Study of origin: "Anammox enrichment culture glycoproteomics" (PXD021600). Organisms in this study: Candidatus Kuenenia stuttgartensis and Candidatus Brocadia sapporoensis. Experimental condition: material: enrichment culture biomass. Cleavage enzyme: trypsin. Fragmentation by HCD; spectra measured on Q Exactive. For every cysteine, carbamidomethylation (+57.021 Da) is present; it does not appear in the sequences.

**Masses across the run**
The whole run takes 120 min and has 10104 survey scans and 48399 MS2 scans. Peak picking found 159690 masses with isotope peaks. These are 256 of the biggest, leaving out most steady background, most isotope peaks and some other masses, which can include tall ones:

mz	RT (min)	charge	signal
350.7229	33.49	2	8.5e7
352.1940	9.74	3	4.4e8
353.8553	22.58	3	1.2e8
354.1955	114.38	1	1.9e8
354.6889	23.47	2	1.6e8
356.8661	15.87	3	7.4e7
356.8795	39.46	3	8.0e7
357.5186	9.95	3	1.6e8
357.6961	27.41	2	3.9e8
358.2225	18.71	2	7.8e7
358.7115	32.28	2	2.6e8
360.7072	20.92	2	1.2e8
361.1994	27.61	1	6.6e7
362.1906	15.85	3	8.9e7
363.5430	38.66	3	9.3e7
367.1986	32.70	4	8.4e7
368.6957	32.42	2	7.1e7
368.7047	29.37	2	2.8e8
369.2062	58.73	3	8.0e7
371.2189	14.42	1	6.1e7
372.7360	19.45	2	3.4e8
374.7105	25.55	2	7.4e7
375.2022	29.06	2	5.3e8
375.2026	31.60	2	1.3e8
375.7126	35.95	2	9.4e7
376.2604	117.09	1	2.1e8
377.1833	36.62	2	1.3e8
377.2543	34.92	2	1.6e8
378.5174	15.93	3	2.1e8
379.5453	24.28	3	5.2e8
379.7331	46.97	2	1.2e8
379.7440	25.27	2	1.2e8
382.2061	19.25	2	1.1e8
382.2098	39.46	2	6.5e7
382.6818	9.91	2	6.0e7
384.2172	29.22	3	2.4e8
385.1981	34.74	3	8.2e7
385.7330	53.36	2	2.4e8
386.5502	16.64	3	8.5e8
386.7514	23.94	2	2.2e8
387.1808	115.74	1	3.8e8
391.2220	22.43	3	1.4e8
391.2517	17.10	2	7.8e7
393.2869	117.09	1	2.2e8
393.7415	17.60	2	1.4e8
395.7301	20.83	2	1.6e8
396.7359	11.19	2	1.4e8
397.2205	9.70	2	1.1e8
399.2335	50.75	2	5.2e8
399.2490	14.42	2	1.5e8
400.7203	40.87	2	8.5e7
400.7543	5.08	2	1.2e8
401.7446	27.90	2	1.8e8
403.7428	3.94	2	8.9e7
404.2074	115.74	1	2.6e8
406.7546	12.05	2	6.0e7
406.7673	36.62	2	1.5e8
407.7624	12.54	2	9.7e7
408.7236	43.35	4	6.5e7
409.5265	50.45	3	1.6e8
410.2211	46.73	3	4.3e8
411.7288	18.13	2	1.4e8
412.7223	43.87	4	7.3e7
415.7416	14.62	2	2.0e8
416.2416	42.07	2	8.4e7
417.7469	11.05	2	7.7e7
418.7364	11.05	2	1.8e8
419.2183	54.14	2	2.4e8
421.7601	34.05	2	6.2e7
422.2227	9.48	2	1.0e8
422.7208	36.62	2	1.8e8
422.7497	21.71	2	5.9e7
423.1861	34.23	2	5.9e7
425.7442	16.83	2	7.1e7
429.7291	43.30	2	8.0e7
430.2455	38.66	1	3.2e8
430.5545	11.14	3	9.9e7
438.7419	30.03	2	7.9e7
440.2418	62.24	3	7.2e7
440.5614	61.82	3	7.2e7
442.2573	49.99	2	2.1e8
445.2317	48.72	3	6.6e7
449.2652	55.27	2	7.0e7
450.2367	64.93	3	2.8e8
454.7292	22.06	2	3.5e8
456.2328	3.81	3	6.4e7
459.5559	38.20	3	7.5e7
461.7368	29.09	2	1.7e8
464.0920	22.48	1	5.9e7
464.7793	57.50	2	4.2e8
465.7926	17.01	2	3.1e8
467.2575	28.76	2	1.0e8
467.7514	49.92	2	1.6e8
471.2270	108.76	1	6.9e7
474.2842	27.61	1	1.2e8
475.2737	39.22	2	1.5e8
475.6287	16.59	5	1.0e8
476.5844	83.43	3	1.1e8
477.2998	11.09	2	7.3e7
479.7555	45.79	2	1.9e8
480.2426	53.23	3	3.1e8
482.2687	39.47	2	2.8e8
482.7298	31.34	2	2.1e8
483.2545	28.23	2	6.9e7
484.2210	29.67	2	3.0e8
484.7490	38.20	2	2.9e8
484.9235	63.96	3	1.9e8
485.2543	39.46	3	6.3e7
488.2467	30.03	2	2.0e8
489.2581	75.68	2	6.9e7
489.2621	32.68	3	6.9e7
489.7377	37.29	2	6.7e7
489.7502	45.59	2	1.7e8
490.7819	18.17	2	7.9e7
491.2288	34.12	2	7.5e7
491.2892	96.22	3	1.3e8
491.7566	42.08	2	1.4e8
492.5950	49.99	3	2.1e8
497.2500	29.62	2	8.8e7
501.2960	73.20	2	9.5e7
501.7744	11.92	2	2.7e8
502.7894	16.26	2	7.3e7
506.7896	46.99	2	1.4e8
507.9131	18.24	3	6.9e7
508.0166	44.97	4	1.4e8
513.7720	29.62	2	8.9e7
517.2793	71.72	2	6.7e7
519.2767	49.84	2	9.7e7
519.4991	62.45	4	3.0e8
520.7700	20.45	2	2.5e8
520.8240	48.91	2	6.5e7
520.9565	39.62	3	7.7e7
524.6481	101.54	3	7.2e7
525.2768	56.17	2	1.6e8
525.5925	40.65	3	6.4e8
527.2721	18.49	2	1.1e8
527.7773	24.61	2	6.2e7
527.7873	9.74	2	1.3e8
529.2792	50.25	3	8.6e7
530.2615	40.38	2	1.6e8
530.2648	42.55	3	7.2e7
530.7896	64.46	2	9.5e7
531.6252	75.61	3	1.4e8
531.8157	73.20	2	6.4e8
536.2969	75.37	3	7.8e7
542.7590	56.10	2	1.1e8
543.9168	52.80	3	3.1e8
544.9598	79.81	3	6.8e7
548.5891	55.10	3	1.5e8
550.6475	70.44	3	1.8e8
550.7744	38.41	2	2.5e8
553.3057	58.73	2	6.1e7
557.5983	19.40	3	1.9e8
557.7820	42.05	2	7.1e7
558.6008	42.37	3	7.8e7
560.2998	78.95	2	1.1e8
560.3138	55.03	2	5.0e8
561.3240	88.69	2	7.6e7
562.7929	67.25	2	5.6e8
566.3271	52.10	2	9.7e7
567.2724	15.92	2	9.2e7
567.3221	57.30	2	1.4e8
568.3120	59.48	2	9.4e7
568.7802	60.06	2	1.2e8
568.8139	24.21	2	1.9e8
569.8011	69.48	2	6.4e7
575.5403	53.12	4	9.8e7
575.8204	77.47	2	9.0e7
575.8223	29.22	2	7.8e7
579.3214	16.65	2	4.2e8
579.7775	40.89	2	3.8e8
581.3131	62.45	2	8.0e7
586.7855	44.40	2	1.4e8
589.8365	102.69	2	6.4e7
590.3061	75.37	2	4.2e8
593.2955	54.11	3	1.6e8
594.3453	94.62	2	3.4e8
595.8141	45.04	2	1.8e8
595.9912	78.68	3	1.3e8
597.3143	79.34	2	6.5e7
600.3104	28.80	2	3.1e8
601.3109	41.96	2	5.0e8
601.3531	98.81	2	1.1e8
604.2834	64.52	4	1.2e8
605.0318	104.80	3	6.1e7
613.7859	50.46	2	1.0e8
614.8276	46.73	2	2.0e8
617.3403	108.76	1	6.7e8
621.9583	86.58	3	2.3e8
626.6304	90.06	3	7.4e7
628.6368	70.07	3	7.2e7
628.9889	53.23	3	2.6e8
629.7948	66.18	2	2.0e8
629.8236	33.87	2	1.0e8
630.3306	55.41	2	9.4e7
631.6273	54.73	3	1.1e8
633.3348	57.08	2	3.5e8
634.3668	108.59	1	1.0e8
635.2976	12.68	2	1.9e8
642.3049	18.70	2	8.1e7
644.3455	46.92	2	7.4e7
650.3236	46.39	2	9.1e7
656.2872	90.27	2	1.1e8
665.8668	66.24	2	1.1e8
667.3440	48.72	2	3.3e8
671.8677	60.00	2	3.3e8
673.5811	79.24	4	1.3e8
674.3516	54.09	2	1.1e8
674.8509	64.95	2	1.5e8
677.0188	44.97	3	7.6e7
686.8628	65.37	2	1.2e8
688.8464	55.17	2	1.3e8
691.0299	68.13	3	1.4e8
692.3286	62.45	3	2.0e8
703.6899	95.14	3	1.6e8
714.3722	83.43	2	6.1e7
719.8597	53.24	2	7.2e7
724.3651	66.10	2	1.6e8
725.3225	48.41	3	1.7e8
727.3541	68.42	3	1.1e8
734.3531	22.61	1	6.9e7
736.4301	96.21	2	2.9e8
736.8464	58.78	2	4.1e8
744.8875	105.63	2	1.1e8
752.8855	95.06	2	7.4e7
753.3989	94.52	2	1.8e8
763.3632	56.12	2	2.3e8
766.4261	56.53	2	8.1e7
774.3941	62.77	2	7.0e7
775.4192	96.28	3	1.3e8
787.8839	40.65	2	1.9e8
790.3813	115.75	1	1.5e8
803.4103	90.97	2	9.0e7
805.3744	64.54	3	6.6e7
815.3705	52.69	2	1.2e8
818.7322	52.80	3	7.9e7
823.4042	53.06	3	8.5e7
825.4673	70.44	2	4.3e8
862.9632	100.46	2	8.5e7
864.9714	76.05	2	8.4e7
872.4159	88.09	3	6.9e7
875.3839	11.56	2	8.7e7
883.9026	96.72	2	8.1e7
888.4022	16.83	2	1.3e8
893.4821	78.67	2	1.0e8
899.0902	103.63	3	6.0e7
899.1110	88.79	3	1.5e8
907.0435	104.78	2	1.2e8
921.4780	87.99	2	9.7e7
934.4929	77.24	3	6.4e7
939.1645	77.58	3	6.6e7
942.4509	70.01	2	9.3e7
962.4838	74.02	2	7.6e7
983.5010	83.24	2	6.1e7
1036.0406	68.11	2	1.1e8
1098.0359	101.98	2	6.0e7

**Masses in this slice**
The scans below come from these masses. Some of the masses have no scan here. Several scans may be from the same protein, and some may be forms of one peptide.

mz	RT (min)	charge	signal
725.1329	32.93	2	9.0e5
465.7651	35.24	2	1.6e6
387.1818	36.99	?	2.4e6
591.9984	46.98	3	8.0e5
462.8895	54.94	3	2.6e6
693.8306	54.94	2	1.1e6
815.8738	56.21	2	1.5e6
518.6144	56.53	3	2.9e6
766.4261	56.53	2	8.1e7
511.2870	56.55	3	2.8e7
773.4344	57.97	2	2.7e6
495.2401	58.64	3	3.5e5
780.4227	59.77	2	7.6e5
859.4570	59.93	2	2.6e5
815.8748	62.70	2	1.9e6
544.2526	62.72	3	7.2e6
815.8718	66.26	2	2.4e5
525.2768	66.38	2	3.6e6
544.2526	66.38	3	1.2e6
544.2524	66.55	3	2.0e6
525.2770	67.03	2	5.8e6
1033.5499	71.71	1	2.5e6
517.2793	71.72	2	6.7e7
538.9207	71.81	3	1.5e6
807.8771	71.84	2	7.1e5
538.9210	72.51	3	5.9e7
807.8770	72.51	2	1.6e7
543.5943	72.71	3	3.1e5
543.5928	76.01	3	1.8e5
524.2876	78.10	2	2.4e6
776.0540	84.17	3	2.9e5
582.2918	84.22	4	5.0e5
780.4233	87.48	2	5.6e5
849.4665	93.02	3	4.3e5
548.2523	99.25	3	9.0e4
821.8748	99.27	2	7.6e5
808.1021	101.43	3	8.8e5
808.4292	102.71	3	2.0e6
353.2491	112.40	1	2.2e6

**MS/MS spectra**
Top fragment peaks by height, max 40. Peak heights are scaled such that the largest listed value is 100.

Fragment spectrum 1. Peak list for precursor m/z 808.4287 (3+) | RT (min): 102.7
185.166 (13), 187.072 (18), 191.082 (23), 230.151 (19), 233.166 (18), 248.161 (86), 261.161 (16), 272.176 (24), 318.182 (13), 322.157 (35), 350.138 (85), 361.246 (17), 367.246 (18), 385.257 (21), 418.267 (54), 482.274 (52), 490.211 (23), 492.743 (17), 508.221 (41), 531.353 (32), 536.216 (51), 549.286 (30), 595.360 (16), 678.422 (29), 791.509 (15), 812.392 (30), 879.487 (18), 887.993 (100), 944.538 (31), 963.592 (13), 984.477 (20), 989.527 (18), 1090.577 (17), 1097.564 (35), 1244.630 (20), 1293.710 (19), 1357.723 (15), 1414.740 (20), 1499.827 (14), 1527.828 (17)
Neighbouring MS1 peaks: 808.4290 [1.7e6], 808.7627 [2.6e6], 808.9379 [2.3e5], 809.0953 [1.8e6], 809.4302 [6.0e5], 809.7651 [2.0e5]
Candidate: ADYWIPIRNN(+0.98)TDTALFLGITK, probability 0.50; alternatively ADYWIPIRN(+0.98)NTDTALFLGITK, probability 0.45
The fragments leave the site open.
Labelled peaks for the leading candidate:
b2: 187.07
y2-H2O: 230.15
internal LF-CO: 233.17
y2: 248.16
internal LF: 261.16
internal FLG: 318.18
b3: 350.14
y3: 361.25
internal PIR: 367.25
y4: 418.27
a4: 508.22
y5: 531.35
b4: 536.22
y6: 678.42
y7: 791.51
y16-NH3^2: 879.49
y16^2: 887.99
y17^2: 944.54
y9: 963.59

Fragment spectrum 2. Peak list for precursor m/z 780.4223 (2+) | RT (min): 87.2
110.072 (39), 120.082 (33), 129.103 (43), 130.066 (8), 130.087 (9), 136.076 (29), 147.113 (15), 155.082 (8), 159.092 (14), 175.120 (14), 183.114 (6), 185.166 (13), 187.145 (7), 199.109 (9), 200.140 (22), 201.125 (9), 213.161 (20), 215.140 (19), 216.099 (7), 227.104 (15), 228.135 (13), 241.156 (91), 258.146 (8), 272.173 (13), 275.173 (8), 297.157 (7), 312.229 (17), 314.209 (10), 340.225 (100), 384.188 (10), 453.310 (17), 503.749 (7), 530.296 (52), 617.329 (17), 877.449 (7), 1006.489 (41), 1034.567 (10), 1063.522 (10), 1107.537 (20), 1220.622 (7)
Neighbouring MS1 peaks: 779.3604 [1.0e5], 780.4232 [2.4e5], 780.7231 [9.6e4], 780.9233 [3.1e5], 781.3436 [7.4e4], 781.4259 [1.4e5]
Candidate: (+27.99)-IVVITPEYSPSAQK, probability 0.45; alternatively (+27.99)-LVVITPEYSPSAQK, probability 0.45
The sequence fits with Ile and with Leu.
Labelled peaks for the leading candidate:
y1-H2O: 129.10
y1-NH3: 130.09
imm(Y): 136.08
y1: 147.11
internal IT-CO: 187.15
internal TP: 199.11
a2: 213.16
internal IT: 215.14
internal PE: 227.10
b2: 241.16
y2-NH3: 258.15
y2: 275.17
a3: 312.23
internal VIT: 314.21
b3: 340.23
internal PSAQ: 384.19
b4: 453.31
y9^2: 503.75
y5: 530.30
y6: 617.33
y9: 1006.49
y10: 1107.54
y11: 1220.62

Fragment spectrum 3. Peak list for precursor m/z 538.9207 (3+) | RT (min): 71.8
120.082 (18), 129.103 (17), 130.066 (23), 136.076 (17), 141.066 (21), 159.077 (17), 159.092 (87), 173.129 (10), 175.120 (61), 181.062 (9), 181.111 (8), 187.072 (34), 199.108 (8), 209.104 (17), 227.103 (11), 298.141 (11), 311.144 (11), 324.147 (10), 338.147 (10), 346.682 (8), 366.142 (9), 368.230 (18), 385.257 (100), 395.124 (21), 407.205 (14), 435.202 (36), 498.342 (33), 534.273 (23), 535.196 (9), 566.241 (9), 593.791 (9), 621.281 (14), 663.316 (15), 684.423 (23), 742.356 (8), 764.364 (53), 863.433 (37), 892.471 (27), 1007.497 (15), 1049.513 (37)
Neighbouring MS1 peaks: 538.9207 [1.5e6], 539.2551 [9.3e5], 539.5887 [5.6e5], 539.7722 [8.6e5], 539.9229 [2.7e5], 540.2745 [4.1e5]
Candidate: MPEAHWVTEVMER, probability 0.99
Labelled peaks:
imm(W): 159.09
y1: 175.12
internal AH-CO: 181.11
internal PE-CO: 199.11
internal AH: 209.10
internal PE: 227.10
internal PEA: 298.14
internal HW: 324.15
internal EAH: 338.15
y3: 435.20
y4: 534.27
b5: 566.24
y9^2: 593.79
internal PEAHW: 621.28
y5: 663.32
y12^2: 742.36
y6: 764.36
y7: 863.43
y8: 1049.51

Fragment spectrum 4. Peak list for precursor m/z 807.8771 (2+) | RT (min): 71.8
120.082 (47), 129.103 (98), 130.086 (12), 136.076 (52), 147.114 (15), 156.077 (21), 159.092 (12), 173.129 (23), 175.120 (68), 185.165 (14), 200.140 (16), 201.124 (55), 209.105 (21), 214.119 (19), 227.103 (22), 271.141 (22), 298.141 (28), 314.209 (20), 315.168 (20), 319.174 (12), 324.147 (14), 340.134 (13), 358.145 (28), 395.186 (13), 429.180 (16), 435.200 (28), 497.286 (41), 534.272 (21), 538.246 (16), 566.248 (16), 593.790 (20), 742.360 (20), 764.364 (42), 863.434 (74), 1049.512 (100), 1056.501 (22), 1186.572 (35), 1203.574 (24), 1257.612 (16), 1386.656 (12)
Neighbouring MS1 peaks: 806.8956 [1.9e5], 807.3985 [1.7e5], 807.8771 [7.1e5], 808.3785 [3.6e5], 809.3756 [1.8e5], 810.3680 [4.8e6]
The same neutral mass as scan 3, in a different charge state and at about the same time. Recurring here: that scan's y1, y3, y4, y6, y7, y8, y9^2 and y12^2.
Candidate: MPEAHWVTEVMER, probability 0.99
Labelled peaks:
imm(W): 159.09
internal VT-CO: 173.13
y1: 175.12
internal VT: 201.12
internal AH: 209.11
internal PE: 227.10
internal PEA: 298.14
internal HW: 324.15
b3-H2O: 340.13
b3: 358.15
internal AHW: 395.19
b4: 429.18
y3: 435.20
y4: 534.27
a5: 538.25
b5: 566.25
y9^2: 593.79
y12^2: 742.36
y6: 764.36
y7: 863.43
y8: 1049.51
y9: 1186.57
y10: 1257.61
y11: 1386.66

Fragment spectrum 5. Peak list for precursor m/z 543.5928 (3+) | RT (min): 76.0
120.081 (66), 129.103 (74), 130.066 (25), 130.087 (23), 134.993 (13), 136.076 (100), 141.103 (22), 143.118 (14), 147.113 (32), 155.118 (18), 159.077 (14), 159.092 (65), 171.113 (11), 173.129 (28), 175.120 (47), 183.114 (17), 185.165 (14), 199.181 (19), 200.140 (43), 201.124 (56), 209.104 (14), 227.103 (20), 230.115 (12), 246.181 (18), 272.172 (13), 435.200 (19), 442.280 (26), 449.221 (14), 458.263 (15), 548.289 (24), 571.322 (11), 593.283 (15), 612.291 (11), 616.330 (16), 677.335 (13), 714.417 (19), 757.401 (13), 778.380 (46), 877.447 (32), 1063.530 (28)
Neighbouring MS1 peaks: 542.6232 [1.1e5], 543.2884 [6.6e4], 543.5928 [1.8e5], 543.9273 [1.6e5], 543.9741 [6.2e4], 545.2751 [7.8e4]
Against scan 3, this peptide measures about 14.02 Da heavier. Recurring here: scan 3's y1. Moved by the same mass: scan 3's y3 to 449.22, y4 to 548.29, y5 to 677.34, y6 to 778.38, y7 to 877.45.
Candidate: MPEAHWVTEVME(+14.02)R, probability 0.85; alternatively anything else, probability 0.15
Labelled peaks:
imm(W): 159.09
y1: 175.12
internal PEAH: 435.20
y3: 449.22
y4: 548.29
y5: 677.34
y6: 778.38
y7: 877.45
y8: 1063.53

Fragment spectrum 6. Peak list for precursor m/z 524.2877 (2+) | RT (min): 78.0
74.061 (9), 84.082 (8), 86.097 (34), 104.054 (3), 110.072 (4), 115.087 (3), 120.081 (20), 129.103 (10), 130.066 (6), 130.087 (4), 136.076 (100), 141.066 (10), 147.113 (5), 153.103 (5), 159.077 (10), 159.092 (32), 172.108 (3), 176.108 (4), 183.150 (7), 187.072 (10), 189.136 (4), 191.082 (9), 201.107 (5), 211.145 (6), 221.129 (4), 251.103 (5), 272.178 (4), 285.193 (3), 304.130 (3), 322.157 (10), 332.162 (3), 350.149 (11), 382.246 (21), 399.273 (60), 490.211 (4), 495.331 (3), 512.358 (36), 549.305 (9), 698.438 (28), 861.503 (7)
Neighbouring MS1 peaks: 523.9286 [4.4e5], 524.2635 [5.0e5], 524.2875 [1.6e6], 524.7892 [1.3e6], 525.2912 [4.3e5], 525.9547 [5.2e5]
Candidate: ADYWIPIR(+14.02), probability 0.90
Labelled peaks:
imm(L/I): 86.10
imm(Y): 136.08
a2: 159.08
imm(W): 159.09
y1-NH3: 172.11
internal IP-CO: 183.15
b2: 187.07
y1: 189.14
internal IP: 211.15
y2-NH3: 285.19
internal YW-CO: 322.16
internal YW: 350.15
y3-NH3: 382.25
y3: 399.27
y4-NH3: 495.33
y4: 512.36
y5: 698.44
y6: 861.50

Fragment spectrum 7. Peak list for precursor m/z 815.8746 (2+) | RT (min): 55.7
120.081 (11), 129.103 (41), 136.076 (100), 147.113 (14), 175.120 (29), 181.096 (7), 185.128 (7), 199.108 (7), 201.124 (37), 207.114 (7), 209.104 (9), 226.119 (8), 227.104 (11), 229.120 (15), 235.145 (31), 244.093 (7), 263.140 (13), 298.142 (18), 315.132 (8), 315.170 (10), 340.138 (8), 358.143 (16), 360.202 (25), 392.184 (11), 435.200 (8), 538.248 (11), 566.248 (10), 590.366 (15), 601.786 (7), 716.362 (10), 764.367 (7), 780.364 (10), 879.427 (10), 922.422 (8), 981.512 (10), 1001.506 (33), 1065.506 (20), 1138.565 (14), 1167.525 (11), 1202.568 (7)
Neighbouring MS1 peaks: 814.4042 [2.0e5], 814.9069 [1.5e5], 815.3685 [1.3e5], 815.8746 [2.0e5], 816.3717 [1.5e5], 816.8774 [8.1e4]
Relative to scan 3, the neutral mass is about 15.99 Da heavier. Recurring here: that scan's b5 and y1. Shifted by that mass, divided by the ion's charge: that scan's y6 to 780.36, y7 to 879.43, y8 to 1065.51, y9^2 to 601.79.
Candidate: MPEAHWVTEVM(+15.99)ER, probability 0.99
Labelled peaks:
y1: 175.12
b3-H2O: 340.14
b3: 358.14
a5: 538.25
b5: 566.25
y9^2: 601.79
y6-CH4SO: 716.36
y6: 780.36
y7: 879.43
y8-CH4SO: 1001.51
y8: 1065.51
y9-CH4SO: 1138.57
y9: 1202.57
Apparently also in the isolation window: DIYASGTYFHDGGAR, charge 2, m/z 815.37; its peaks: b2 229.12, y4 360.20, b3 392.18, y8 922.42, y11 1167.53

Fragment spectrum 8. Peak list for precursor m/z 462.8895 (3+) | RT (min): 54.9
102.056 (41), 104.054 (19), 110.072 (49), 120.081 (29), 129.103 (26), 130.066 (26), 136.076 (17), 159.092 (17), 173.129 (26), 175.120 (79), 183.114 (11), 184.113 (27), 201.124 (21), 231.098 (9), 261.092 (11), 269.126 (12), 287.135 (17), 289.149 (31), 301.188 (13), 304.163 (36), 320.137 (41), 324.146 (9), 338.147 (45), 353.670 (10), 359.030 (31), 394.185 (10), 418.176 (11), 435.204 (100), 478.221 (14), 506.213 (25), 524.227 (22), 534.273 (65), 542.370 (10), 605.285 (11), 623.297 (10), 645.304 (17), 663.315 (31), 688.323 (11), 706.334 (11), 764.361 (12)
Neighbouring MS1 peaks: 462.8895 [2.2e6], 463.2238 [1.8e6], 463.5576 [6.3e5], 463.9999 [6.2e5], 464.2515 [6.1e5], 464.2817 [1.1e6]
Against scan 4, this peptide measures about 228.09 Da lighter. The peaks in common include scan 4's y1, y3, y4 and y6. Shifted by that mass: scan 4's b5 to 338.15 (b3 here).
Candidate: EAHWVTEVMER, probability 0.99
Labelled peaks:
a1: 102.06
imm(M): 104.05
imm(H): 110.07
imm(W): 159.09
internal VT-CO: 173.13
y1: 175.12
internal VT-H2O: 183.11
internal VT: 201.12
internal TE: 231.10
internal ME: 261.09
y2-NH3: 287.14
y2: 304.16
b3-H2O: 320.14
internal HW: 324.15
b3: 338.15
b6-H2O^2: 353.67
y3-NH3: 418.18
y3: 435.20
b4-H2O: 506.21
b4: 524.23
y4: 534.27
b5-H2O: 605.29
b5: 623.30
y5-H2O: 645.30
y5: 663.32
b6-H2O: 706.33
y6: 764.36

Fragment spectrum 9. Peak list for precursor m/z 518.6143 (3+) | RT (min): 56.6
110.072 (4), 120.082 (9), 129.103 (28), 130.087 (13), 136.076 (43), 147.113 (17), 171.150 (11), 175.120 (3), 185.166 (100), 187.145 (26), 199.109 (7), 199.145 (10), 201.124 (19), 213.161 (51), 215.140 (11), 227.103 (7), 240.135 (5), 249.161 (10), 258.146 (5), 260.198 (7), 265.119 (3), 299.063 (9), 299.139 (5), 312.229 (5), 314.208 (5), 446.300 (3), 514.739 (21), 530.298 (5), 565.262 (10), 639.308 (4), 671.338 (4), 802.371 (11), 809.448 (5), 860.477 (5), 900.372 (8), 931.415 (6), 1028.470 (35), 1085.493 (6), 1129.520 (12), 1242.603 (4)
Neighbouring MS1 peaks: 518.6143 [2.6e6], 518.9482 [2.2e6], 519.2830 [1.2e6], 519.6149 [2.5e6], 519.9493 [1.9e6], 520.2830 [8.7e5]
Candidate: no reliable match

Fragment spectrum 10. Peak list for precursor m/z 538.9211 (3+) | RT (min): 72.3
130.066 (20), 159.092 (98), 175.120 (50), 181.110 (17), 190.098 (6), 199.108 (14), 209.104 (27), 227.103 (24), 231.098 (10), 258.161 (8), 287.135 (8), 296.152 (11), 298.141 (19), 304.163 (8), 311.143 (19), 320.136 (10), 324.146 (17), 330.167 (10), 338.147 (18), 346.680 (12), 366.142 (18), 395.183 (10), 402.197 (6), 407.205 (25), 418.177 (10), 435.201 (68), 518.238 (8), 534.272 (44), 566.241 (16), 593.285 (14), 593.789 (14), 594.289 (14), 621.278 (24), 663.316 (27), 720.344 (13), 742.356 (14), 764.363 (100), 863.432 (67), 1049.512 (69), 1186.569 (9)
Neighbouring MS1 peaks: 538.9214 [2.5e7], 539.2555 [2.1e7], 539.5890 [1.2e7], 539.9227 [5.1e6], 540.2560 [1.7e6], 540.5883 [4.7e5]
Same precursor as scan 3 and at about the same time. Shared peaks include scan 3's y3, y4, y5, y6, y7, y8, y9^2 and y12^2.
Candidate: MPEAHWVTEVMER, probability 0.99
Labelled peaks:
imm(W): 159.09
y1: 175.12
internal AH-CO: 181.11
internal PE-CO: 199.11
internal AH: 209.10
internal PE: 227.10
internal TE: 231.10
y2-NH3: 287.14
internal HW-CO: 296.15
internal PEA: 298.14
y2: 304.16
internal EAH-H2O: 320.14
internal HW: 324.15
internal VTE: 330.17
internal EAH: 338.15
internal AHW: 395.18
y3-NH3: 418.18
y3: 435.20
y4: 534.27
b5: 566.24
y9^2: 593.79
y9^2 iso1: 594.29
internal PEAHW: 621.28
y5: 663.32
internal PEAHWV: 720.34
y12^2: 742.36
y6: 764.36
y7: 863.43
y8: 1049.51
y9: 1186.57

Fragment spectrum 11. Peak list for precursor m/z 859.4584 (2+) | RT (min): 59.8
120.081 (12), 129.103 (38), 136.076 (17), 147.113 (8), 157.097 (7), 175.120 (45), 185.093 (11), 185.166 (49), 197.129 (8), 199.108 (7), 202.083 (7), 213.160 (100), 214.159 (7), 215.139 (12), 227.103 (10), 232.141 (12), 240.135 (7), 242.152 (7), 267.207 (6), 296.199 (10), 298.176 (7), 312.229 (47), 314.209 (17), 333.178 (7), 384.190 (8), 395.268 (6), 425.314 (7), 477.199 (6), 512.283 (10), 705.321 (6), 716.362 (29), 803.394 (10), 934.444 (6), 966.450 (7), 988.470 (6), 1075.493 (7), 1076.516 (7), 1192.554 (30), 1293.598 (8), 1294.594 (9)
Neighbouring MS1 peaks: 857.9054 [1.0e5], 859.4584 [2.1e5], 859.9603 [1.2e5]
Candidate: LVVITPEYSPSAQKAD, probability 0.50; alternatively IVVITPEYSPSAQKAD, probability 0.50
The sequence fits with Ile and with Leu.
Labelled peaks for the leading candidate:
imm(Y): 136.08
internal SP-CO: 157.10
internal SP: 185.09
a2: 185.17
internal IT-H2O: 197.13
internal TP: 199.11
b2: 213.16
internal IT: 215.14
internal PE: 227.10
internal VIT-H2O: 296.20
b3: 312.23
internal VIT: 314.21
y3: 333.18
internal PSAQ: 384.19
b4: 425.31
internal PEYS: 477.20
internal PSAQK: 512.28
y7: 716.36
y8: 803.39
y9: 966.45
y11: 1192.55
y12: 1293.60
y12 iso1: 1294.59

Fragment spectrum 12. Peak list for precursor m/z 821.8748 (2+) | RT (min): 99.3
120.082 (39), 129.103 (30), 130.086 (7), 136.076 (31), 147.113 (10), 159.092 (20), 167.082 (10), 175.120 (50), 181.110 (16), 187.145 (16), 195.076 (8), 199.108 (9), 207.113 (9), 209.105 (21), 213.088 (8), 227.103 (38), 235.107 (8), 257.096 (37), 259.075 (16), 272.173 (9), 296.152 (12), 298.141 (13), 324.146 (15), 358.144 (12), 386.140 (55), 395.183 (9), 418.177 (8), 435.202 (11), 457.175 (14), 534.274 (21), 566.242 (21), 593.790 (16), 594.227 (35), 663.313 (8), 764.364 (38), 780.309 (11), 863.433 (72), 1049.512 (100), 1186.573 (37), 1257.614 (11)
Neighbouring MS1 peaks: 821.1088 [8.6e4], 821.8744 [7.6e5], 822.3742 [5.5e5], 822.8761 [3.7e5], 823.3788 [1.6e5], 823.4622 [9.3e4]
Against scan 10, the neutral mass is about 27.99 Da heavier. The peaks in common include that scan's y3, y4, y5, y6, y7, y8, y9 and y9^2.
Candidate: (+27.99)-MPEAHWVTEVMER, probability 0.85; alternatively anything else, probability 0.15
Labelled peaks:
imm(W): 159.09
y1: 175.12
internal AH-CO: 181.11
internal PE-CO: 199.11
internal AH: 209.11
internal PE: 227.10
b2: 257.10
internal HW-CO: 296.15
internal PEA: 298.14
internal HW: 324.15
a3: 358.14
b3: 386.14
internal AHW: 395.18
y3-NH3: 418.18
y3: 435.20
b4: 457.18
y4: 534.27
y9^2: 593.79
y5: 663.31
y6: 764.36
b6: 780.31
y7: 863.43
y8: 1049.51
y9: 1186.57
y10: 1257.61

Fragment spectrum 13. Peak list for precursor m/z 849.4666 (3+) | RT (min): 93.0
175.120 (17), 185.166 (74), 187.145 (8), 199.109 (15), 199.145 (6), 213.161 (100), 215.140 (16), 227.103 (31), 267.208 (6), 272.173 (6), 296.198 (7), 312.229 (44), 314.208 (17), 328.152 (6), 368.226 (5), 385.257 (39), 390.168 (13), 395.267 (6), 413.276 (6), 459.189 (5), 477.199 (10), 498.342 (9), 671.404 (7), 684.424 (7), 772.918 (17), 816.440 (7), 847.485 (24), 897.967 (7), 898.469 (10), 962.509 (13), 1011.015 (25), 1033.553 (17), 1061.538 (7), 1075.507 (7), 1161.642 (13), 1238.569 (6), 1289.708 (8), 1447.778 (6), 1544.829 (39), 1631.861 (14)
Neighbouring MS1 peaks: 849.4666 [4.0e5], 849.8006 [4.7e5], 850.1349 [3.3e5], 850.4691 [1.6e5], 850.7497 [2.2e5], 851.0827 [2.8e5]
Candidate: IVVITPEYSPSAQKADYWIPIR, probability 0.99
Labelled peaks:
y1: 175.12
a2: 185.17
internal IT-CO: 187.15
internal TP: 199.11
internal VV: 199.15
b2: 213.16
internal IT: 215.14
internal PE: 227.10
internal VIT-H2O: 296.20
b3: 312.23
internal VIT: 314.21
internal TPE: 328.15
y3: 385.26
internal PEY: 390.17
internal VVIT: 413.28
internal PEYS: 477.20
y4: 498.34
y5: 684.42
y13^2: 772.92
y14^2: 816.44
y6: 847.49
y15^2: 897.97
y15^2 iso1: 898.47
y7: 962.51
y17^2: 1011.02
y8: 1033.55
y18^2: 1061.54
y9: 1161.64
y10: 1289.71
y12: 1447.78
y13: 1544.83
y14: 1631.86

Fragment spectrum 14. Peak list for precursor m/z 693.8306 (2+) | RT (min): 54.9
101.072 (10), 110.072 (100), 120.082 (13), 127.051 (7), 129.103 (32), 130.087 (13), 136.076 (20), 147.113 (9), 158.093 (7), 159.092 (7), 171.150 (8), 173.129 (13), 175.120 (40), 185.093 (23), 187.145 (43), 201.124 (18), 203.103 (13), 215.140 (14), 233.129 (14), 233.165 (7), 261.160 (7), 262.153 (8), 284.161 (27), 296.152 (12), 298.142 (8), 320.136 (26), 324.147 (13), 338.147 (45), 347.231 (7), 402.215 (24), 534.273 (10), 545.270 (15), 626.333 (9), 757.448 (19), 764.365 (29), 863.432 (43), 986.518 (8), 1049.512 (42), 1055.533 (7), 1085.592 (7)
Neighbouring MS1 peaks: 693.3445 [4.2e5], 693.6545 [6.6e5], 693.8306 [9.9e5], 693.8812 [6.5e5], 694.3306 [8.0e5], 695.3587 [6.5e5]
Same neutral mass as scan 8, in a different charge state and at about the same time. Recurring here: that scan's b3, y1, y4 and y6.
Candidate: EAHWVTEVMER, probability 0.99
Labelled peaks:
imm(H): 110.07
y1-NH3: 158.09
imm(W): 159.09
internal VT-CO: 173.13
y1: 175.12
internal VT: 201.12
internal HW-CO: 296.15
b3-H2O: 320.14
internal HW: 324.15
b3: 338.15
y4: 534.27
y6: 764.37
y7: 863.43
y8: 1049.51

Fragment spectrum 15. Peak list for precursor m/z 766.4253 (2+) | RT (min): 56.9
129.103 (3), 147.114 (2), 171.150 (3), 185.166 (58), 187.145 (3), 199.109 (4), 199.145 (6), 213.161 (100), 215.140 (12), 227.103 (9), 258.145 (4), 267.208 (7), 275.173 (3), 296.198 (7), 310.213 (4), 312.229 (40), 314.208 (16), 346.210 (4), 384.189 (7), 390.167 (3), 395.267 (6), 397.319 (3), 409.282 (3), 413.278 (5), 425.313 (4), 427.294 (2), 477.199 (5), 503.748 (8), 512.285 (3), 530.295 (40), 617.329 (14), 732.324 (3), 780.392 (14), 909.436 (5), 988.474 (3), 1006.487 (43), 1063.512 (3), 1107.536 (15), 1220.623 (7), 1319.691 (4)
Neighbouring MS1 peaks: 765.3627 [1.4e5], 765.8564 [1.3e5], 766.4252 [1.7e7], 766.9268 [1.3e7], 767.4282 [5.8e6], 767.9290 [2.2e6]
Candidate: IVVITPEYSPSAQK, probability 0.50; alternatively LVVITPEYSPSAQK, probability 0.50
The sequence fits with Ile and with Leu.
Labelled peaks for the leading candidate:
y1-H2O: 129.10
y1: 147.11
internal VV-CO: 171.15
a2: 185.17
internal IT-CO: 187.15
internal TP: 199.11
internal VV: 199.15
b2: 213.16
internal IT: 215.14
internal PE: 227.10
y2-NH3: 258.15
y2: 275.17
internal VIT-H2O: 296.20
b3: 312.23
internal VIT: 314.21
y3: 346.21
internal PSAQ: 384.19
internal PEY: 390.17
a4: 397.32
internal VVIT: 413.28
b4: 425.31
internal PEYS: 477.20
y9^2: 503.75
y5-H2O: 512.29
y5: 530.30
y6: 617.33
y7: 780.39
y8: 909.44
y9-H2O: 988.47
y9: 1006.49
y10: 1107.54
y11: 1220.62
y12: 1319.69

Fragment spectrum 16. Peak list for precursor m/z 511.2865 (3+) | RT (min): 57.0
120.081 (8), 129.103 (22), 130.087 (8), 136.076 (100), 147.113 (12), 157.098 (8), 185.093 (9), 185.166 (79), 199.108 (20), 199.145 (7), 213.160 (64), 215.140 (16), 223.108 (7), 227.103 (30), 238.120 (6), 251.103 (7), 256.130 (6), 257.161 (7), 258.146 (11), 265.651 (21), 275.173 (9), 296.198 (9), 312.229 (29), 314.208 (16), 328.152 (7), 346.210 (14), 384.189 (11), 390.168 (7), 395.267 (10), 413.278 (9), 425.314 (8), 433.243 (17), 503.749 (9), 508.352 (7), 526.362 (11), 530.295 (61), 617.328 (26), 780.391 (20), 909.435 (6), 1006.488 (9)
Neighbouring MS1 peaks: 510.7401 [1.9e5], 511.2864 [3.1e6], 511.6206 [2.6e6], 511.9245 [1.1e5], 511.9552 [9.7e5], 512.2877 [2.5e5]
Candidate: IVVITPEYSPSAQK, probability 0.50; alternatively LVVITPEYSPSAQK, probability 0.50
The sequence fits with Ile and with Leu.
Labelled peaks for the leading candidate:
y1-H2O: 129.10
y1-NH3: 130.09
imm(Y): 136.08
y1: 147.11
internal SP-CO: 157.10
internal SP: 185.09
a2: 185.17
internal TP: 199.11
internal VV: 199.15
b2: 213.16
internal IT: 215.14
internal YS-CO: 223.11
internal PE: 227.10
internal PSA-H2O: 238.12
internal YS: 251.10
internal PSA: 256.13
y2-H2O: 257.16
y2-NH3: 258.15
y5^2: 265.65
y2: 275.17
internal VIT-H2O: 296.20
b3: 312.23
internal VIT: 314.21
internal TPE: 328.15
y3: 346.21
internal PSAQ: 384.19
internal PEY: 390.17
internal VVIT: 413.28
b4: 425.31
y4: 433.24
y9^2: 503.75
b5-H2O: 508.35
b5: 526.36
y5: 530.30
y6: 617.33
y7: 780.39
y8: 909.44
y9: 1006.49

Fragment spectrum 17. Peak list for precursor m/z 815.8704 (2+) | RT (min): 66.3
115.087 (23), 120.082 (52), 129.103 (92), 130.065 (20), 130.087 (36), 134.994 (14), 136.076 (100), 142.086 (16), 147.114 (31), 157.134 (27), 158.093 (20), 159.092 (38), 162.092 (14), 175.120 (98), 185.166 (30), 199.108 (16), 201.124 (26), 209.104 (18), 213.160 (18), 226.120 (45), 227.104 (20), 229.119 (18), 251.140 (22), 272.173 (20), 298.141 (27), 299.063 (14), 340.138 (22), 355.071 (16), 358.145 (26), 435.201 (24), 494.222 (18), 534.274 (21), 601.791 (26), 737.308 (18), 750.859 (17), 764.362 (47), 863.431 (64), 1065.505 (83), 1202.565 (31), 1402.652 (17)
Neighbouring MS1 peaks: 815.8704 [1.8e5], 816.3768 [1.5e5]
Same precursor as scan 7, but 11 min later. A modification may sit on another residue here, which would move the fragments between the two sites. Shared peaks include that scan's b3, y1, y8, y9 and y9^2.
Candidate: MPEAHW(+15.99)VTEVMER, probability 0.90
Labelled peaks:
y1-NH3: 158.09
imm(W): 159.09
y1: 175.12
internal PE-CO: 199.11
internal VT: 201.12
internal AH: 209.10
internal PE: 227.10
internal EV: 229.12
internal PEA: 298.14
internal HW(+15.99): 340.14
b3: 358.15
y3: 435.20
y4: 534.27
y9^2: 601.79
y6: 764.36
y7: 863.43
y8: 1065.51
y9: 1202.57
y11: 1402.65

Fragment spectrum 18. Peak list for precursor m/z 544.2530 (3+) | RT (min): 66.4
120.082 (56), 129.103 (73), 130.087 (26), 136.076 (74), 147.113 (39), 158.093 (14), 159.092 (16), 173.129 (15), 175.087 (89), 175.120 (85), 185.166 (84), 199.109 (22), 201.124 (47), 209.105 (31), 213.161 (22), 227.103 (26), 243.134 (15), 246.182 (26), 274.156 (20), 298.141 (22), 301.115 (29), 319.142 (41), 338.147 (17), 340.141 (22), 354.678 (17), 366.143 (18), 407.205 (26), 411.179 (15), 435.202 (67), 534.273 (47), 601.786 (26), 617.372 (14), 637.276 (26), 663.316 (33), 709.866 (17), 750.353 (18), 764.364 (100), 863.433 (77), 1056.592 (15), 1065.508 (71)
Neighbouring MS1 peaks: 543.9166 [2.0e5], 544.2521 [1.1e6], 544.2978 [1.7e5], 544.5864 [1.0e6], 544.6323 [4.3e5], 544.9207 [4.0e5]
The same neutral mass as scan 7, in a different charge state, but 11 min later. A modification may sit on another residue here, which would move the fragments between the two sites. Recurring here: that scan's y1, y8 and y9^2.
Candidate: MPEAHW(+15.99)VTEVMER, probability 0.95
Labelled peaks:
y1-NH3: 158.09
imm(W): 159.09
y1: 175.12
internal PEA: 298.14
internal EAH: 338.15
internal AHW(+15.99): 411.18
y3: 435.20
y4: 534.27
y9^2: 601.79
internal PEAHW(+15.99): 637.28
y5: 663.32
y12^2: 750.35
y6: 764.36
y7: 863.43
y8: 1065.51

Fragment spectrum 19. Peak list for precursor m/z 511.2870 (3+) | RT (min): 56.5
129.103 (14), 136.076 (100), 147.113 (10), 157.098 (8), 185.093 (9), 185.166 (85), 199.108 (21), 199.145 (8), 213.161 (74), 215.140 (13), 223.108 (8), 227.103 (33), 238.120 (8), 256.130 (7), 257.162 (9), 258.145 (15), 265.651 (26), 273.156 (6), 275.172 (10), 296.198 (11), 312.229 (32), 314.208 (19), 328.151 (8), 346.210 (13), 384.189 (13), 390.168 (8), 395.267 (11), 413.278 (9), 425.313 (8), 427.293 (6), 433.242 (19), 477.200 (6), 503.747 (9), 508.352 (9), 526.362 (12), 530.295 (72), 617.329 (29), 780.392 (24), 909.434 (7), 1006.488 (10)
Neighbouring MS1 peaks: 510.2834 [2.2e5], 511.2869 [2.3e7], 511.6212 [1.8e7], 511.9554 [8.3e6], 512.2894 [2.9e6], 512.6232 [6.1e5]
Candidate: IVVITPEYSPSAQK, probability 0.50; alternatively LVVITPEYSPSAQK, probability 0.50
The sequence fits with Ile and with Leu.
Labelled peaks for the leading candidate:
y1-H2O: 129.10
imm(Y): 136.08
y1: 147.11
internal SP-CO: 157.10
internal SP: 185.09
a2: 185.17
internal TP: 199.11
internal VV: 199.15
b2: 213.16
internal IT: 215.14
internal PE: 227.10
internal PSA-H2O: 238.12
internal PSA: 256.13
y2-H2O: 257.16
y2-NH3: 258.15
y5^2: 265.65
y2: 275.17
internal VIT-H2O: 296.20
b3: 312.23
internal VIT: 314.21
internal TPE: 328.15
y3: 346.21
internal PSAQ: 384.19
internal PEY: 390.17
internal VVIT: 413.28
b4: 425.31
y4: 433.24
internal PEYS: 477.20
y9^2: 503.75
b5-H2O: 508.35
b5: 526.36
y5: 530.30
y6: 617.33
y7: 780.39
y8: 909.43
y9: 1006.49

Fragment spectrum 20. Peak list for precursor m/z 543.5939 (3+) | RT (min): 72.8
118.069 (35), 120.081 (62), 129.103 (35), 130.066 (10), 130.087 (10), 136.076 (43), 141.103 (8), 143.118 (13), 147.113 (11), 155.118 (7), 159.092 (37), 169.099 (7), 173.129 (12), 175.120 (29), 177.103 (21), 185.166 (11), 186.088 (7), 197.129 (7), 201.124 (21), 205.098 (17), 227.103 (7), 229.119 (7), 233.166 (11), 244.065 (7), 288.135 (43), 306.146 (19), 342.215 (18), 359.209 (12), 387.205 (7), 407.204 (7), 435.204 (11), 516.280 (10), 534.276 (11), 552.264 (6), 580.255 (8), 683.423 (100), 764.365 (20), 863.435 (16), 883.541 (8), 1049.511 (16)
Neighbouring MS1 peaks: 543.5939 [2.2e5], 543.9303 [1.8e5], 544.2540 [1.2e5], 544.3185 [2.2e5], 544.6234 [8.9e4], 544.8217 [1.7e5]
Compared with scan 10, the neutral mass is about 14.02 Da heavier. Recurring here: that scan's y1, y3, y4, y6, y7 and y8. Moved by the same mass: that scan's b5 to 580.26.
Candidate: MPE(+14.02)AHWVTEVMER, probability 0.85; alternatively anything else, probability 0.15
Labelled peaks:
imm(W): 159.09
y1: 175.12
y3: 435.20
y4: 534.28
a5: 552.26
b5: 580.26
y6: 764.37
y7: 863.44
y8: 1049.51

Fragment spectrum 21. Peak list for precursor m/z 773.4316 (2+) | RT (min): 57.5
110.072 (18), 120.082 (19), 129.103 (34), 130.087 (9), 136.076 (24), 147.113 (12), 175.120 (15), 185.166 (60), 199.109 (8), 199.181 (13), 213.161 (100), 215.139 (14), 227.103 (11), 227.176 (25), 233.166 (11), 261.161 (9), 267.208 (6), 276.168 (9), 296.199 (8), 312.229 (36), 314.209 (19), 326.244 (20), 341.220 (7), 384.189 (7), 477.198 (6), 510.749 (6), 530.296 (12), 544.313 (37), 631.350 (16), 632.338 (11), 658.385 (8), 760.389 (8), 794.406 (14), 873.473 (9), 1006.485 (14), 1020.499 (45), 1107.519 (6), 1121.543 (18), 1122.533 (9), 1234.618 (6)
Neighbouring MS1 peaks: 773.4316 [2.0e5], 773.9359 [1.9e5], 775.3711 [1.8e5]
Candidate: unidentified

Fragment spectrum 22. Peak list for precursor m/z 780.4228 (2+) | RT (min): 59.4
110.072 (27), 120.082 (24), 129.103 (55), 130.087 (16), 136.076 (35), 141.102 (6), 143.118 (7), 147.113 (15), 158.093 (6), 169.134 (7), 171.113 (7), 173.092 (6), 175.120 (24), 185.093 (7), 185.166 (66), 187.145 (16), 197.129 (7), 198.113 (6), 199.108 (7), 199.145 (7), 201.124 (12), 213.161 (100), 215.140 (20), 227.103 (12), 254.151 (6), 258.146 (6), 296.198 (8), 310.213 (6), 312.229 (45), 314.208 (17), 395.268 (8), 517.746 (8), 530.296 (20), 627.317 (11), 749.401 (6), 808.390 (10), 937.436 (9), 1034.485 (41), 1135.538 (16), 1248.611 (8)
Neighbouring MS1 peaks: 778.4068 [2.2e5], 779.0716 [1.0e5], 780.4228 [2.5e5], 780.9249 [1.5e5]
Candidate: IVVITPEYS(+27.99)PSAQK, probability 0.45; alternatively LVVITPEYS(+27.99)PSAQK, probability 0.45
The sequence fits with Ile and with Leu.
Labelled peaks for the leading candidate:
y1-H2O: 129.10
y1-NH3: 130.09
imm(Y): 136.08
y1: 147.11
internal TP-CO: 171.11
internal PS: 185.09
a2: 185.17
internal IT-CO: 187.15
internal IT-H2O: 197.13
internal TP: 199.11
internal VV: 199.15
b2: 213.16
internal IT: 215.14
internal PE: 227.10
y2-NH3: 258.15
internal VIT-H2O: 296.20
b3: 312.23
internal VIT: 314.21
y9^2: 517.75
y5: 530.30
y6-H2O: 627.32
y7: 808.39
y8: 937.44
y9: 1034.49
y10: 1135.54
y11: 1248.61

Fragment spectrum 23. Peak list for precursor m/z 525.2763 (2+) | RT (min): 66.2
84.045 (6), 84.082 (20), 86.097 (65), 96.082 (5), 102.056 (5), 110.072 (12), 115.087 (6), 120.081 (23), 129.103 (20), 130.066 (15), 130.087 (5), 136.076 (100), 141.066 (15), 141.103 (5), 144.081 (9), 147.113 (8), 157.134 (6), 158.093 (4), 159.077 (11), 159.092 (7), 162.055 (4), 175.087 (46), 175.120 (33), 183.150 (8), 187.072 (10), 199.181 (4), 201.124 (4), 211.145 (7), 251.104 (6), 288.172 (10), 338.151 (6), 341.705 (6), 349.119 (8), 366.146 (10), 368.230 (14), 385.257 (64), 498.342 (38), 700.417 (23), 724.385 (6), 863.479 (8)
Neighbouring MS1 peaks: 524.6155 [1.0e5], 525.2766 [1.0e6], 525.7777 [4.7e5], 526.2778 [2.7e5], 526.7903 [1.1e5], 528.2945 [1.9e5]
Relative to scan 6, the neutral mass is about 1.98 Da heavier. Recurring here: that scan's b2. Moved by the same mass: that scan's y5 to 700.42, y6 to 863.48.
Candidate: ADYW(+15.99)IPIR, probability 0.90
Labelled peaks:
imm(L/I): 86.10
imm(Y): 136.08
y1-NH3: 158.09
a2: 159.08
imm(W): 159.09
y1: 175.12
internal IP-CO: 183.15
b2: 187.07
internal IP: 211.15
internal YW(+15.99)-CO: 338.15
internal YW(+15.99): 366.15
y3-NH3: 368.23
y3: 385.26
y4: 498.34
y5: 700.42
y6: 863.48

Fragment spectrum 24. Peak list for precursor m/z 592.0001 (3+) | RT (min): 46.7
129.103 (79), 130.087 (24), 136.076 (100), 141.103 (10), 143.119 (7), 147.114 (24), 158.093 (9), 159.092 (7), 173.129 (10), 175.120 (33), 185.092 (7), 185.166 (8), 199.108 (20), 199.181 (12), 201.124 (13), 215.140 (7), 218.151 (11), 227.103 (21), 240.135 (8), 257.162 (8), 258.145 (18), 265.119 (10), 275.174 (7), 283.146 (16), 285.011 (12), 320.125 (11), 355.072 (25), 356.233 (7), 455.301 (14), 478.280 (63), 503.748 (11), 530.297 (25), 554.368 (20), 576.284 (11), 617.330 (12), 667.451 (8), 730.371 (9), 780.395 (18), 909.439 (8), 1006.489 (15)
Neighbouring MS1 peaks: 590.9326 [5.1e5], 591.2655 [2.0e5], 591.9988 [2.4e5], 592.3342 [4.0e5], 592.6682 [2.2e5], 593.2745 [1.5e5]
Candidate: GGKIVVITPEYSPSAQK, probability 0.50; alternatively GGKLVVITPEYSPSAQK, probability 0.50
The sequence fits with Ile and with Leu.
Labelled peaks for the leading candidate:
y1-H2O: 129.10
y1-NH3: 130.09
imm(Y): 136.08
y1: 147.11
internal SP: 185.09
internal TP: 199.11
internal IT: 215.14
internal PE: 227.10
y2-H2O: 257.16
y2-NH3: 258.15
y2: 275.17
b4: 356.23
b5: 455.30
y9^2: 503.75
y5: 530.30
b6: 554.37
y6: 617.33
b7: 667.45
y7: 780.40
y8: 909.44
y9: 1006.49

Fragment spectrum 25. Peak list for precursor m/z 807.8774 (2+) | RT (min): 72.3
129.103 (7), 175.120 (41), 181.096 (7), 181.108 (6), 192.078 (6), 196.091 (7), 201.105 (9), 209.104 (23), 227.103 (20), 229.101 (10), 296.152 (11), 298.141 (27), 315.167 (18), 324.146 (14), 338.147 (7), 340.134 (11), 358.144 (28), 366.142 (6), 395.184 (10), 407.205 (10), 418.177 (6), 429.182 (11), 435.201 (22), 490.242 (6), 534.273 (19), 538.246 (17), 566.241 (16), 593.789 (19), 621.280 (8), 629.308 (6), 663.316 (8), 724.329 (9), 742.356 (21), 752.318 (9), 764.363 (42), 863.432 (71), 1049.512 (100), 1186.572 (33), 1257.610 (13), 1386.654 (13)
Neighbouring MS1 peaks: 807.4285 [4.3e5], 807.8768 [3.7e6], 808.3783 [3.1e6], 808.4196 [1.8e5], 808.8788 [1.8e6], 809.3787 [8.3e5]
The same neutral mass as scan 3, in a different charge state and at about the same time. Recurring here: scan 3's y3, y4, y5, y6, y7, y8, y9^2 and y12^2.
Candidate: MPEAHWVTEVMER, probability 0.99
Labelled peaks:
y1: 175.12
internal AH-CO: 181.11
a2: 201.11
internal AH: 209.10
internal PE: 227.10
b2: 229.10
internal HW-CO: 296.15
internal PEA: 298.14
internal HW: 324.15
internal EAH: 338.15
b3-H2O: 340.13
b3: 358.14
internal AHW: 395.18
y3-NH3: 418.18
b4: 429.18
y3: 435.20
y4: 534.27
a5: 538.25
b5: 566.24
y9^2: 593.79
internal PEAHW: 621.28
y10^2: 629.31
y5: 663.32
a6: 724.33
y12^2: 742.36
b6: 752.32
y6: 764.36
y7: 863.43
y8: 1049.51
y9: 1186.57
y10: 1257.61
y11: 1386.65

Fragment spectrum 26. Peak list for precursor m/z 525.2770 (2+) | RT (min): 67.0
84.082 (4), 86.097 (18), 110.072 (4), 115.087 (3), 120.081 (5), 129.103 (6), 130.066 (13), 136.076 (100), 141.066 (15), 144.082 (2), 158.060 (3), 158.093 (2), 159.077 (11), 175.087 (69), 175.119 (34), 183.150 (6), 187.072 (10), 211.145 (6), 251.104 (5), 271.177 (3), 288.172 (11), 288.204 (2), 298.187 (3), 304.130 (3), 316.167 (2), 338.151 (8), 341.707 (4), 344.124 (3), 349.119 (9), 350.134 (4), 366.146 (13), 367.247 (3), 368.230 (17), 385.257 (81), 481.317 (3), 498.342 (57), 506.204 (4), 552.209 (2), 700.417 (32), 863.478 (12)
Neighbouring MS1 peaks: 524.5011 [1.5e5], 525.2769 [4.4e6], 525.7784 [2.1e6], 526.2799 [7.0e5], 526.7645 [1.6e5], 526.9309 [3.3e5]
The same precursor as scan 23. The peaks in common include scan 23's b2, y1, y3, y4, y5 and y6.
Candidate: ADYW(+15.99)IPIR, probability 0.90
Labelled peaks:
imm(L/I): 86.10
imm(Y): 136.08
y1-NH3: 158.09
a2: 159.08
y1: 175.12
internal IP-CO: 183.15
b2: 187.07
internal IP: 211.15
y2-NH3: 271.18
internal W(+15.99)I-CO: 288.17
y2: 288.20
internal W(+15.99)I: 316.17
internal YW(+15.99)-CO: 338.15
b3: 350.13
internal YW(+15.99): 366.15
y3-H2O: 367.25
y3-NH3: 368.23
y3: 385.26
y4-NH3: 481.32
y4: 498.34
b4: 552.21
y5: 700.42
y6: 863.48

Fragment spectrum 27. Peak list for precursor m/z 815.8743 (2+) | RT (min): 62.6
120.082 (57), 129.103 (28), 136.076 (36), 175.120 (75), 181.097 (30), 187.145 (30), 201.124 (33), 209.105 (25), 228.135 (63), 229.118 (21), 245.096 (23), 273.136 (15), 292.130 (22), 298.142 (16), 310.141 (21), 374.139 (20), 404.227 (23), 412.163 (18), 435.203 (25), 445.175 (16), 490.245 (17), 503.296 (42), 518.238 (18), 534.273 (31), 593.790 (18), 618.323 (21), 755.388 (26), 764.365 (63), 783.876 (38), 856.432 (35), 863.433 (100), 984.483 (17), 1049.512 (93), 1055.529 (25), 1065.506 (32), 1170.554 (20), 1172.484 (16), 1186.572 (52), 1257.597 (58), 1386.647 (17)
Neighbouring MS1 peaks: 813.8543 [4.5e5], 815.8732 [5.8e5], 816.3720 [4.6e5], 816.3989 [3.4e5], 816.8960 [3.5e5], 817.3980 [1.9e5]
The same neutral mass as scan 18, at another charge, but 4 min earlier. A modification may sit on another residue here, which would move the fragments between the two sites. Shared peaks include scan 18's y1, y3, y4, y6 and y7.
Candidate: M(+15.99)PEAHWVTEVMER, probability 0.99
Labelled peaks:
y1: 175.12
b2-CH4SO: 181.10
internal VT: 201.12
internal AH: 209.11
internal EV: 229.12
b2: 245.10
internal PEA: 298.14
b3-CH4SO: 310.14
b3: 374.14
y3: 435.20
b4: 445.18
b5-CH4SO: 518.24
y4: 534.27
y9^2: 593.79
y6: 764.37
p-CH4SO^2: 783.88
y7: 863.43
y8: 1049.51
y9: 1186.57
y11: 1386.65

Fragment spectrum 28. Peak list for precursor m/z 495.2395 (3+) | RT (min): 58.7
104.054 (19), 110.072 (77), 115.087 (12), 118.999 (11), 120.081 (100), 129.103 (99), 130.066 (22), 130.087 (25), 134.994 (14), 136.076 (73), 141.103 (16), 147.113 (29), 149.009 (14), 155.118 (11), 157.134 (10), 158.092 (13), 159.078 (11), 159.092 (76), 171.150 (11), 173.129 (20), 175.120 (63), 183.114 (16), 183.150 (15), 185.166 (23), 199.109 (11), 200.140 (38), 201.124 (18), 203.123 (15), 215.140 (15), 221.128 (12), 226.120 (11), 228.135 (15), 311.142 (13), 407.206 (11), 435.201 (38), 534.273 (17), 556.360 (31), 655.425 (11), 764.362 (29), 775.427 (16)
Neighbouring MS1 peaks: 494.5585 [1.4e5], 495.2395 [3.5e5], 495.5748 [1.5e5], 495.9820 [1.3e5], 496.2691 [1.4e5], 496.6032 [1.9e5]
Relative to scan 8, the neutral mass is about 97.05 Da heavier. The peaks in common include that scan's y1, y4 and y6. Shifted by that mass: scan 8's b3 to 435.20 (b4 here).
Candidate: PEAHWVTEVMER, probability 0.65; alternatively anything else, probability 0.35
Labelled peaks:
imm(M): 104.05
imm(H): 110.07
y1-NH3: 158.09
imm(W): 159.09
y1: 175.12
a2: 199.11
b5^2: 311.14
a4: 407.21
b4: 435.20
y4: 534.27
y6: 764.36

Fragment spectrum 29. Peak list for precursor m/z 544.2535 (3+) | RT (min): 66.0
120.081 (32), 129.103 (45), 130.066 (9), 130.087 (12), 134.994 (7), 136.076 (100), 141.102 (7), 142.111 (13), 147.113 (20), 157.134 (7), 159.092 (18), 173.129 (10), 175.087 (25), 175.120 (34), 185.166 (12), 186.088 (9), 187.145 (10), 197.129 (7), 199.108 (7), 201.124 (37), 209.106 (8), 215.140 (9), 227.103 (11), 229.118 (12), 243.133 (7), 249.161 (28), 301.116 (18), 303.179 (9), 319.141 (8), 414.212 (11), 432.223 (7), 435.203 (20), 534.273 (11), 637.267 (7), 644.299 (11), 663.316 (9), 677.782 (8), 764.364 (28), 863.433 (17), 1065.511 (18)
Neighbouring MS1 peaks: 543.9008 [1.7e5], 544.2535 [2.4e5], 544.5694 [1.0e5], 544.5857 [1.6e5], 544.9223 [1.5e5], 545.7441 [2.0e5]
The same precursor as scan 18 and at about the same time. A modification may sit on another residue here, which would move the fragments between the two sites. Recurring here: scan 18's y1, y3, y4, y5, y6 and y7.
Candidate: M(+15.99)PEAHWVTEVMER, probability 0.80; alternatively MPEAHW(+15.99)VTEVMER, probability 0.20
The fragments leave the site open.
Labelled peaks for the leading candidate:
imm(W): 159.09
y1: 175.12
y7^2: 432.22
y3: 435.20
y4: 534.27
y5: 663.32
y6: 764.36
y7: 863.43

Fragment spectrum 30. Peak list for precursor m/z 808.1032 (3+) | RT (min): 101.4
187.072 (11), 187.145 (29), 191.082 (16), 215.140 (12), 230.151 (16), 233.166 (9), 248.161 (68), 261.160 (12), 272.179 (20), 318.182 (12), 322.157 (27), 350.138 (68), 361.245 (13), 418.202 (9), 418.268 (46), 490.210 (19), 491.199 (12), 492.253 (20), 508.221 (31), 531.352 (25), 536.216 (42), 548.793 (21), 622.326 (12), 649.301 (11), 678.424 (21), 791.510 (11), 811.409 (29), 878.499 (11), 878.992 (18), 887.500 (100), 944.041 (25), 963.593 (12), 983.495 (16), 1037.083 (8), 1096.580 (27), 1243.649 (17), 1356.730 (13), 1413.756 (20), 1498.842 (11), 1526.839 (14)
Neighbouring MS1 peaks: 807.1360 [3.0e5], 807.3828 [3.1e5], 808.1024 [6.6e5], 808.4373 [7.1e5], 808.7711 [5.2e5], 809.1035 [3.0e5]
Candidate: ADYWIPIRNNTDTALFLGITK, probability 0.99
Labelled peaks:
b2: 187.07
internal IT-CO: 187.15
internal IT: 215.14
y2-H2O: 230.15
internal LF-CO: 233.17
y2: 248.16
internal LF: 261.16
internal FLG: 318.18
b3: 350.14
y3: 361.25
y4: 418.27
a4: 508.22
y5: 531.35
b4: 536.22
b5: 649.30
y6: 678.42
y7: 791.51
y16-H2O^2: 878.50
y16-NH3^2: 878.99
y16^2: 887.50
y17^2: 944.04
y9: 963.59
y18^2: 1037.08

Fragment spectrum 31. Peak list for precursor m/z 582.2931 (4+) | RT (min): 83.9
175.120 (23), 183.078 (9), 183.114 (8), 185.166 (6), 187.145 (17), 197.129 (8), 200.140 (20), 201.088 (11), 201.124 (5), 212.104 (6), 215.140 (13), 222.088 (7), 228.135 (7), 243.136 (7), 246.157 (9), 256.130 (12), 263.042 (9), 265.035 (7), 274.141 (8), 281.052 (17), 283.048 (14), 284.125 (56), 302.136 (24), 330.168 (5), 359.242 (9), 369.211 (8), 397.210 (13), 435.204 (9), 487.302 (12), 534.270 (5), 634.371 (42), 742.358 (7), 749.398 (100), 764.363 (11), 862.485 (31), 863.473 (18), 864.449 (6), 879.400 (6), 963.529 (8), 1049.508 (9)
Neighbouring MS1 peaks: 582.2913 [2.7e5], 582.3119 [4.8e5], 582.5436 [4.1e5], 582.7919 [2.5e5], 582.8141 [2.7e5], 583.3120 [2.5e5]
Relative to scan 10, the neutral mass is about 711.40 Da heavier. Shared peaks include that scan's y1, y3, y4, y6, y8 and y12^2.
Candidate: NLIENKMPEAHWVTEVMER, probability 0.90
Labelled peaks:
y1: 175.12
a2: 200.14
b2: 228.14
y3: 435.20
y4: 534.27
y12^2: 742.36
y6: 764.36
y8: 1049.51

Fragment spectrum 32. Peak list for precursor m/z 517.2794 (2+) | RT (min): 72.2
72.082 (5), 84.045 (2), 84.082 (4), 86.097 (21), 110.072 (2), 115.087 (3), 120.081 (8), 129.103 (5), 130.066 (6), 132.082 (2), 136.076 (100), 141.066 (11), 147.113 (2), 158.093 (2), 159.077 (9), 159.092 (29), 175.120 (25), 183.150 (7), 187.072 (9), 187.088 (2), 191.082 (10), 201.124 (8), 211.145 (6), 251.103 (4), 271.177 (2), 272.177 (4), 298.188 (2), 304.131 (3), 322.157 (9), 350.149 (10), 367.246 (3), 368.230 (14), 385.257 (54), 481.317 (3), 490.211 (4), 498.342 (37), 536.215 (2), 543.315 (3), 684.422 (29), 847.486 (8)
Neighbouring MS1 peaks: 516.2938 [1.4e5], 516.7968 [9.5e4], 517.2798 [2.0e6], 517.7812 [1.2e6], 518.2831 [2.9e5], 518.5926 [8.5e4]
Compared with scan 6, this peptide measures about 14.02 Da lighter. Shared peaks include scan 6's b2. Moved by the same mass: that scan's y1 to 175.12, y3 to 385.26, y4 to 498.34, y5 to 684.42, y6 to 847.49.
Candidate: ADYWIPIR, probability 0.99
Labelled peaks:
imm(L/I): 86.10
imm(Y): 136.08
y1-NH3: 158.09
a2: 159.08
imm(W): 159.09
y1: 175.12
internal IP-CO: 183.15
b2: 187.07
internal IP: 211.15
y2-NH3: 271.18
internal YW-CO: 322.16
internal YW: 350.15
y3-H2O: 367.25
y3-NH3: 368.23
y3: 385.26
y4-NH3: 481.32
y4: 498.34
b4: 536.22
y5: 684.42
y6: 847.49

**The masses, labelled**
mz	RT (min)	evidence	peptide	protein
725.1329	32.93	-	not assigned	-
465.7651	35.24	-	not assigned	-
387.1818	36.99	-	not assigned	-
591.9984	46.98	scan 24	GGKIVVITPEYSPSAQK (I or L uncertain)	narG
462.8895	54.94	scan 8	EAHWVTEVMER	narG
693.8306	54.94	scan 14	EAHWVTEVMER	narG
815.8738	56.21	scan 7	MPEAHWVTEVM(+15.99)ER	narG
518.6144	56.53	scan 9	not assigned	-
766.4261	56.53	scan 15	IVVITPEYSPSAQK (I or L uncertain)	narG
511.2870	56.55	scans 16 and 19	IVVITPEYSPSAQK (I or L uncertain)	narG
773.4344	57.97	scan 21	not assigned	-
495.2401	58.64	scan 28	PEAHWVTEVMER (uncertain)	narG, if the peptide is right
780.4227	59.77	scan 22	IVVITPEYS(+27.99)PSAQK (I or L uncertain)	narG
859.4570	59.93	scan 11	LVVITPEYSPSAQKAD (I or L uncertain)	narG
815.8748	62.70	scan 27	M(+15.99)PEAHWVTEVMER	narG
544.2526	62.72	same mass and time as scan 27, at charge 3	M(+15.99)PEAHWVTEVMER	narG
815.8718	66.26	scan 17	MPEAHW(+15.99)VTEVMER	narG
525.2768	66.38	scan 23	ADYW(+15.99)IPIR	narG
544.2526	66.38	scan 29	M(+15.99)PEAHWVTEVMER (site uncertain)	narG
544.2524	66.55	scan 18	MPEAHW(+15.99)VTEVMER	narG
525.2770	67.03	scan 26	ADYW(+15.99)IPIR	narG
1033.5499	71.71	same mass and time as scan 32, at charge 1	ADYWIPIR	narG
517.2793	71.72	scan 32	ADYWIPIR	narG
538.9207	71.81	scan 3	MPEAHWVTEVMER	narG
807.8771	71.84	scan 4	MPEAHWVTEVMER	narG
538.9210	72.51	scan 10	MPEAHWVTEVMER	narG
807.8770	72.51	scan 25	MPEAHWVTEVMER	narG
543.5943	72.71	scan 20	MPE(+14.02)AHWVTEVMER	narG
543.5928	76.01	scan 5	MPEAHWVTEVME(+14.02)R	narG
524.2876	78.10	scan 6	ADYWIPIR(+14.02)	narG
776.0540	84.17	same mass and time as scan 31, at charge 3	NLIENKMPEAHWVTEVMER	narG
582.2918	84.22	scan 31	NLIENKMPEAHWVTEVMER	narG
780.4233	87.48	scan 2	(+27.99)-IVVITPEYSPSAQK (I or L uncertain)	narG
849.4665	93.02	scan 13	IVVITPEYSPSAQKADYWIPIR	narG
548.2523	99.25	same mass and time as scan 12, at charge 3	(+27.99)-MPEAHWVTEVMER	narG
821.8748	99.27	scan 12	(+27.99)-MPEAHWVTEVMER	narG
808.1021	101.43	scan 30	ADYWIPIRNNTDTALFLGITK	narG
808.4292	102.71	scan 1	ADYWIPIRNN(+0.98)TDTALFLGITK (site uncertain)	narG
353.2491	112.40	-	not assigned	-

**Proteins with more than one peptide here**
- Scans 1, 2, 3, 4, 5, 6, 7, 8, 10, 11, 12, 13, 14, 15, 16, 17, 18, 19, 20, 22, 23, 24, 25, 26, 27, 29, 30, 31 and 32: 9 peptides of Nitrite oxidoreductase subunit A (narG, Q1PZD8, Kuenenia stuttgartiensis). These scans cover residues 308-364 of its 1148 residues. Scan 28 may belong here too.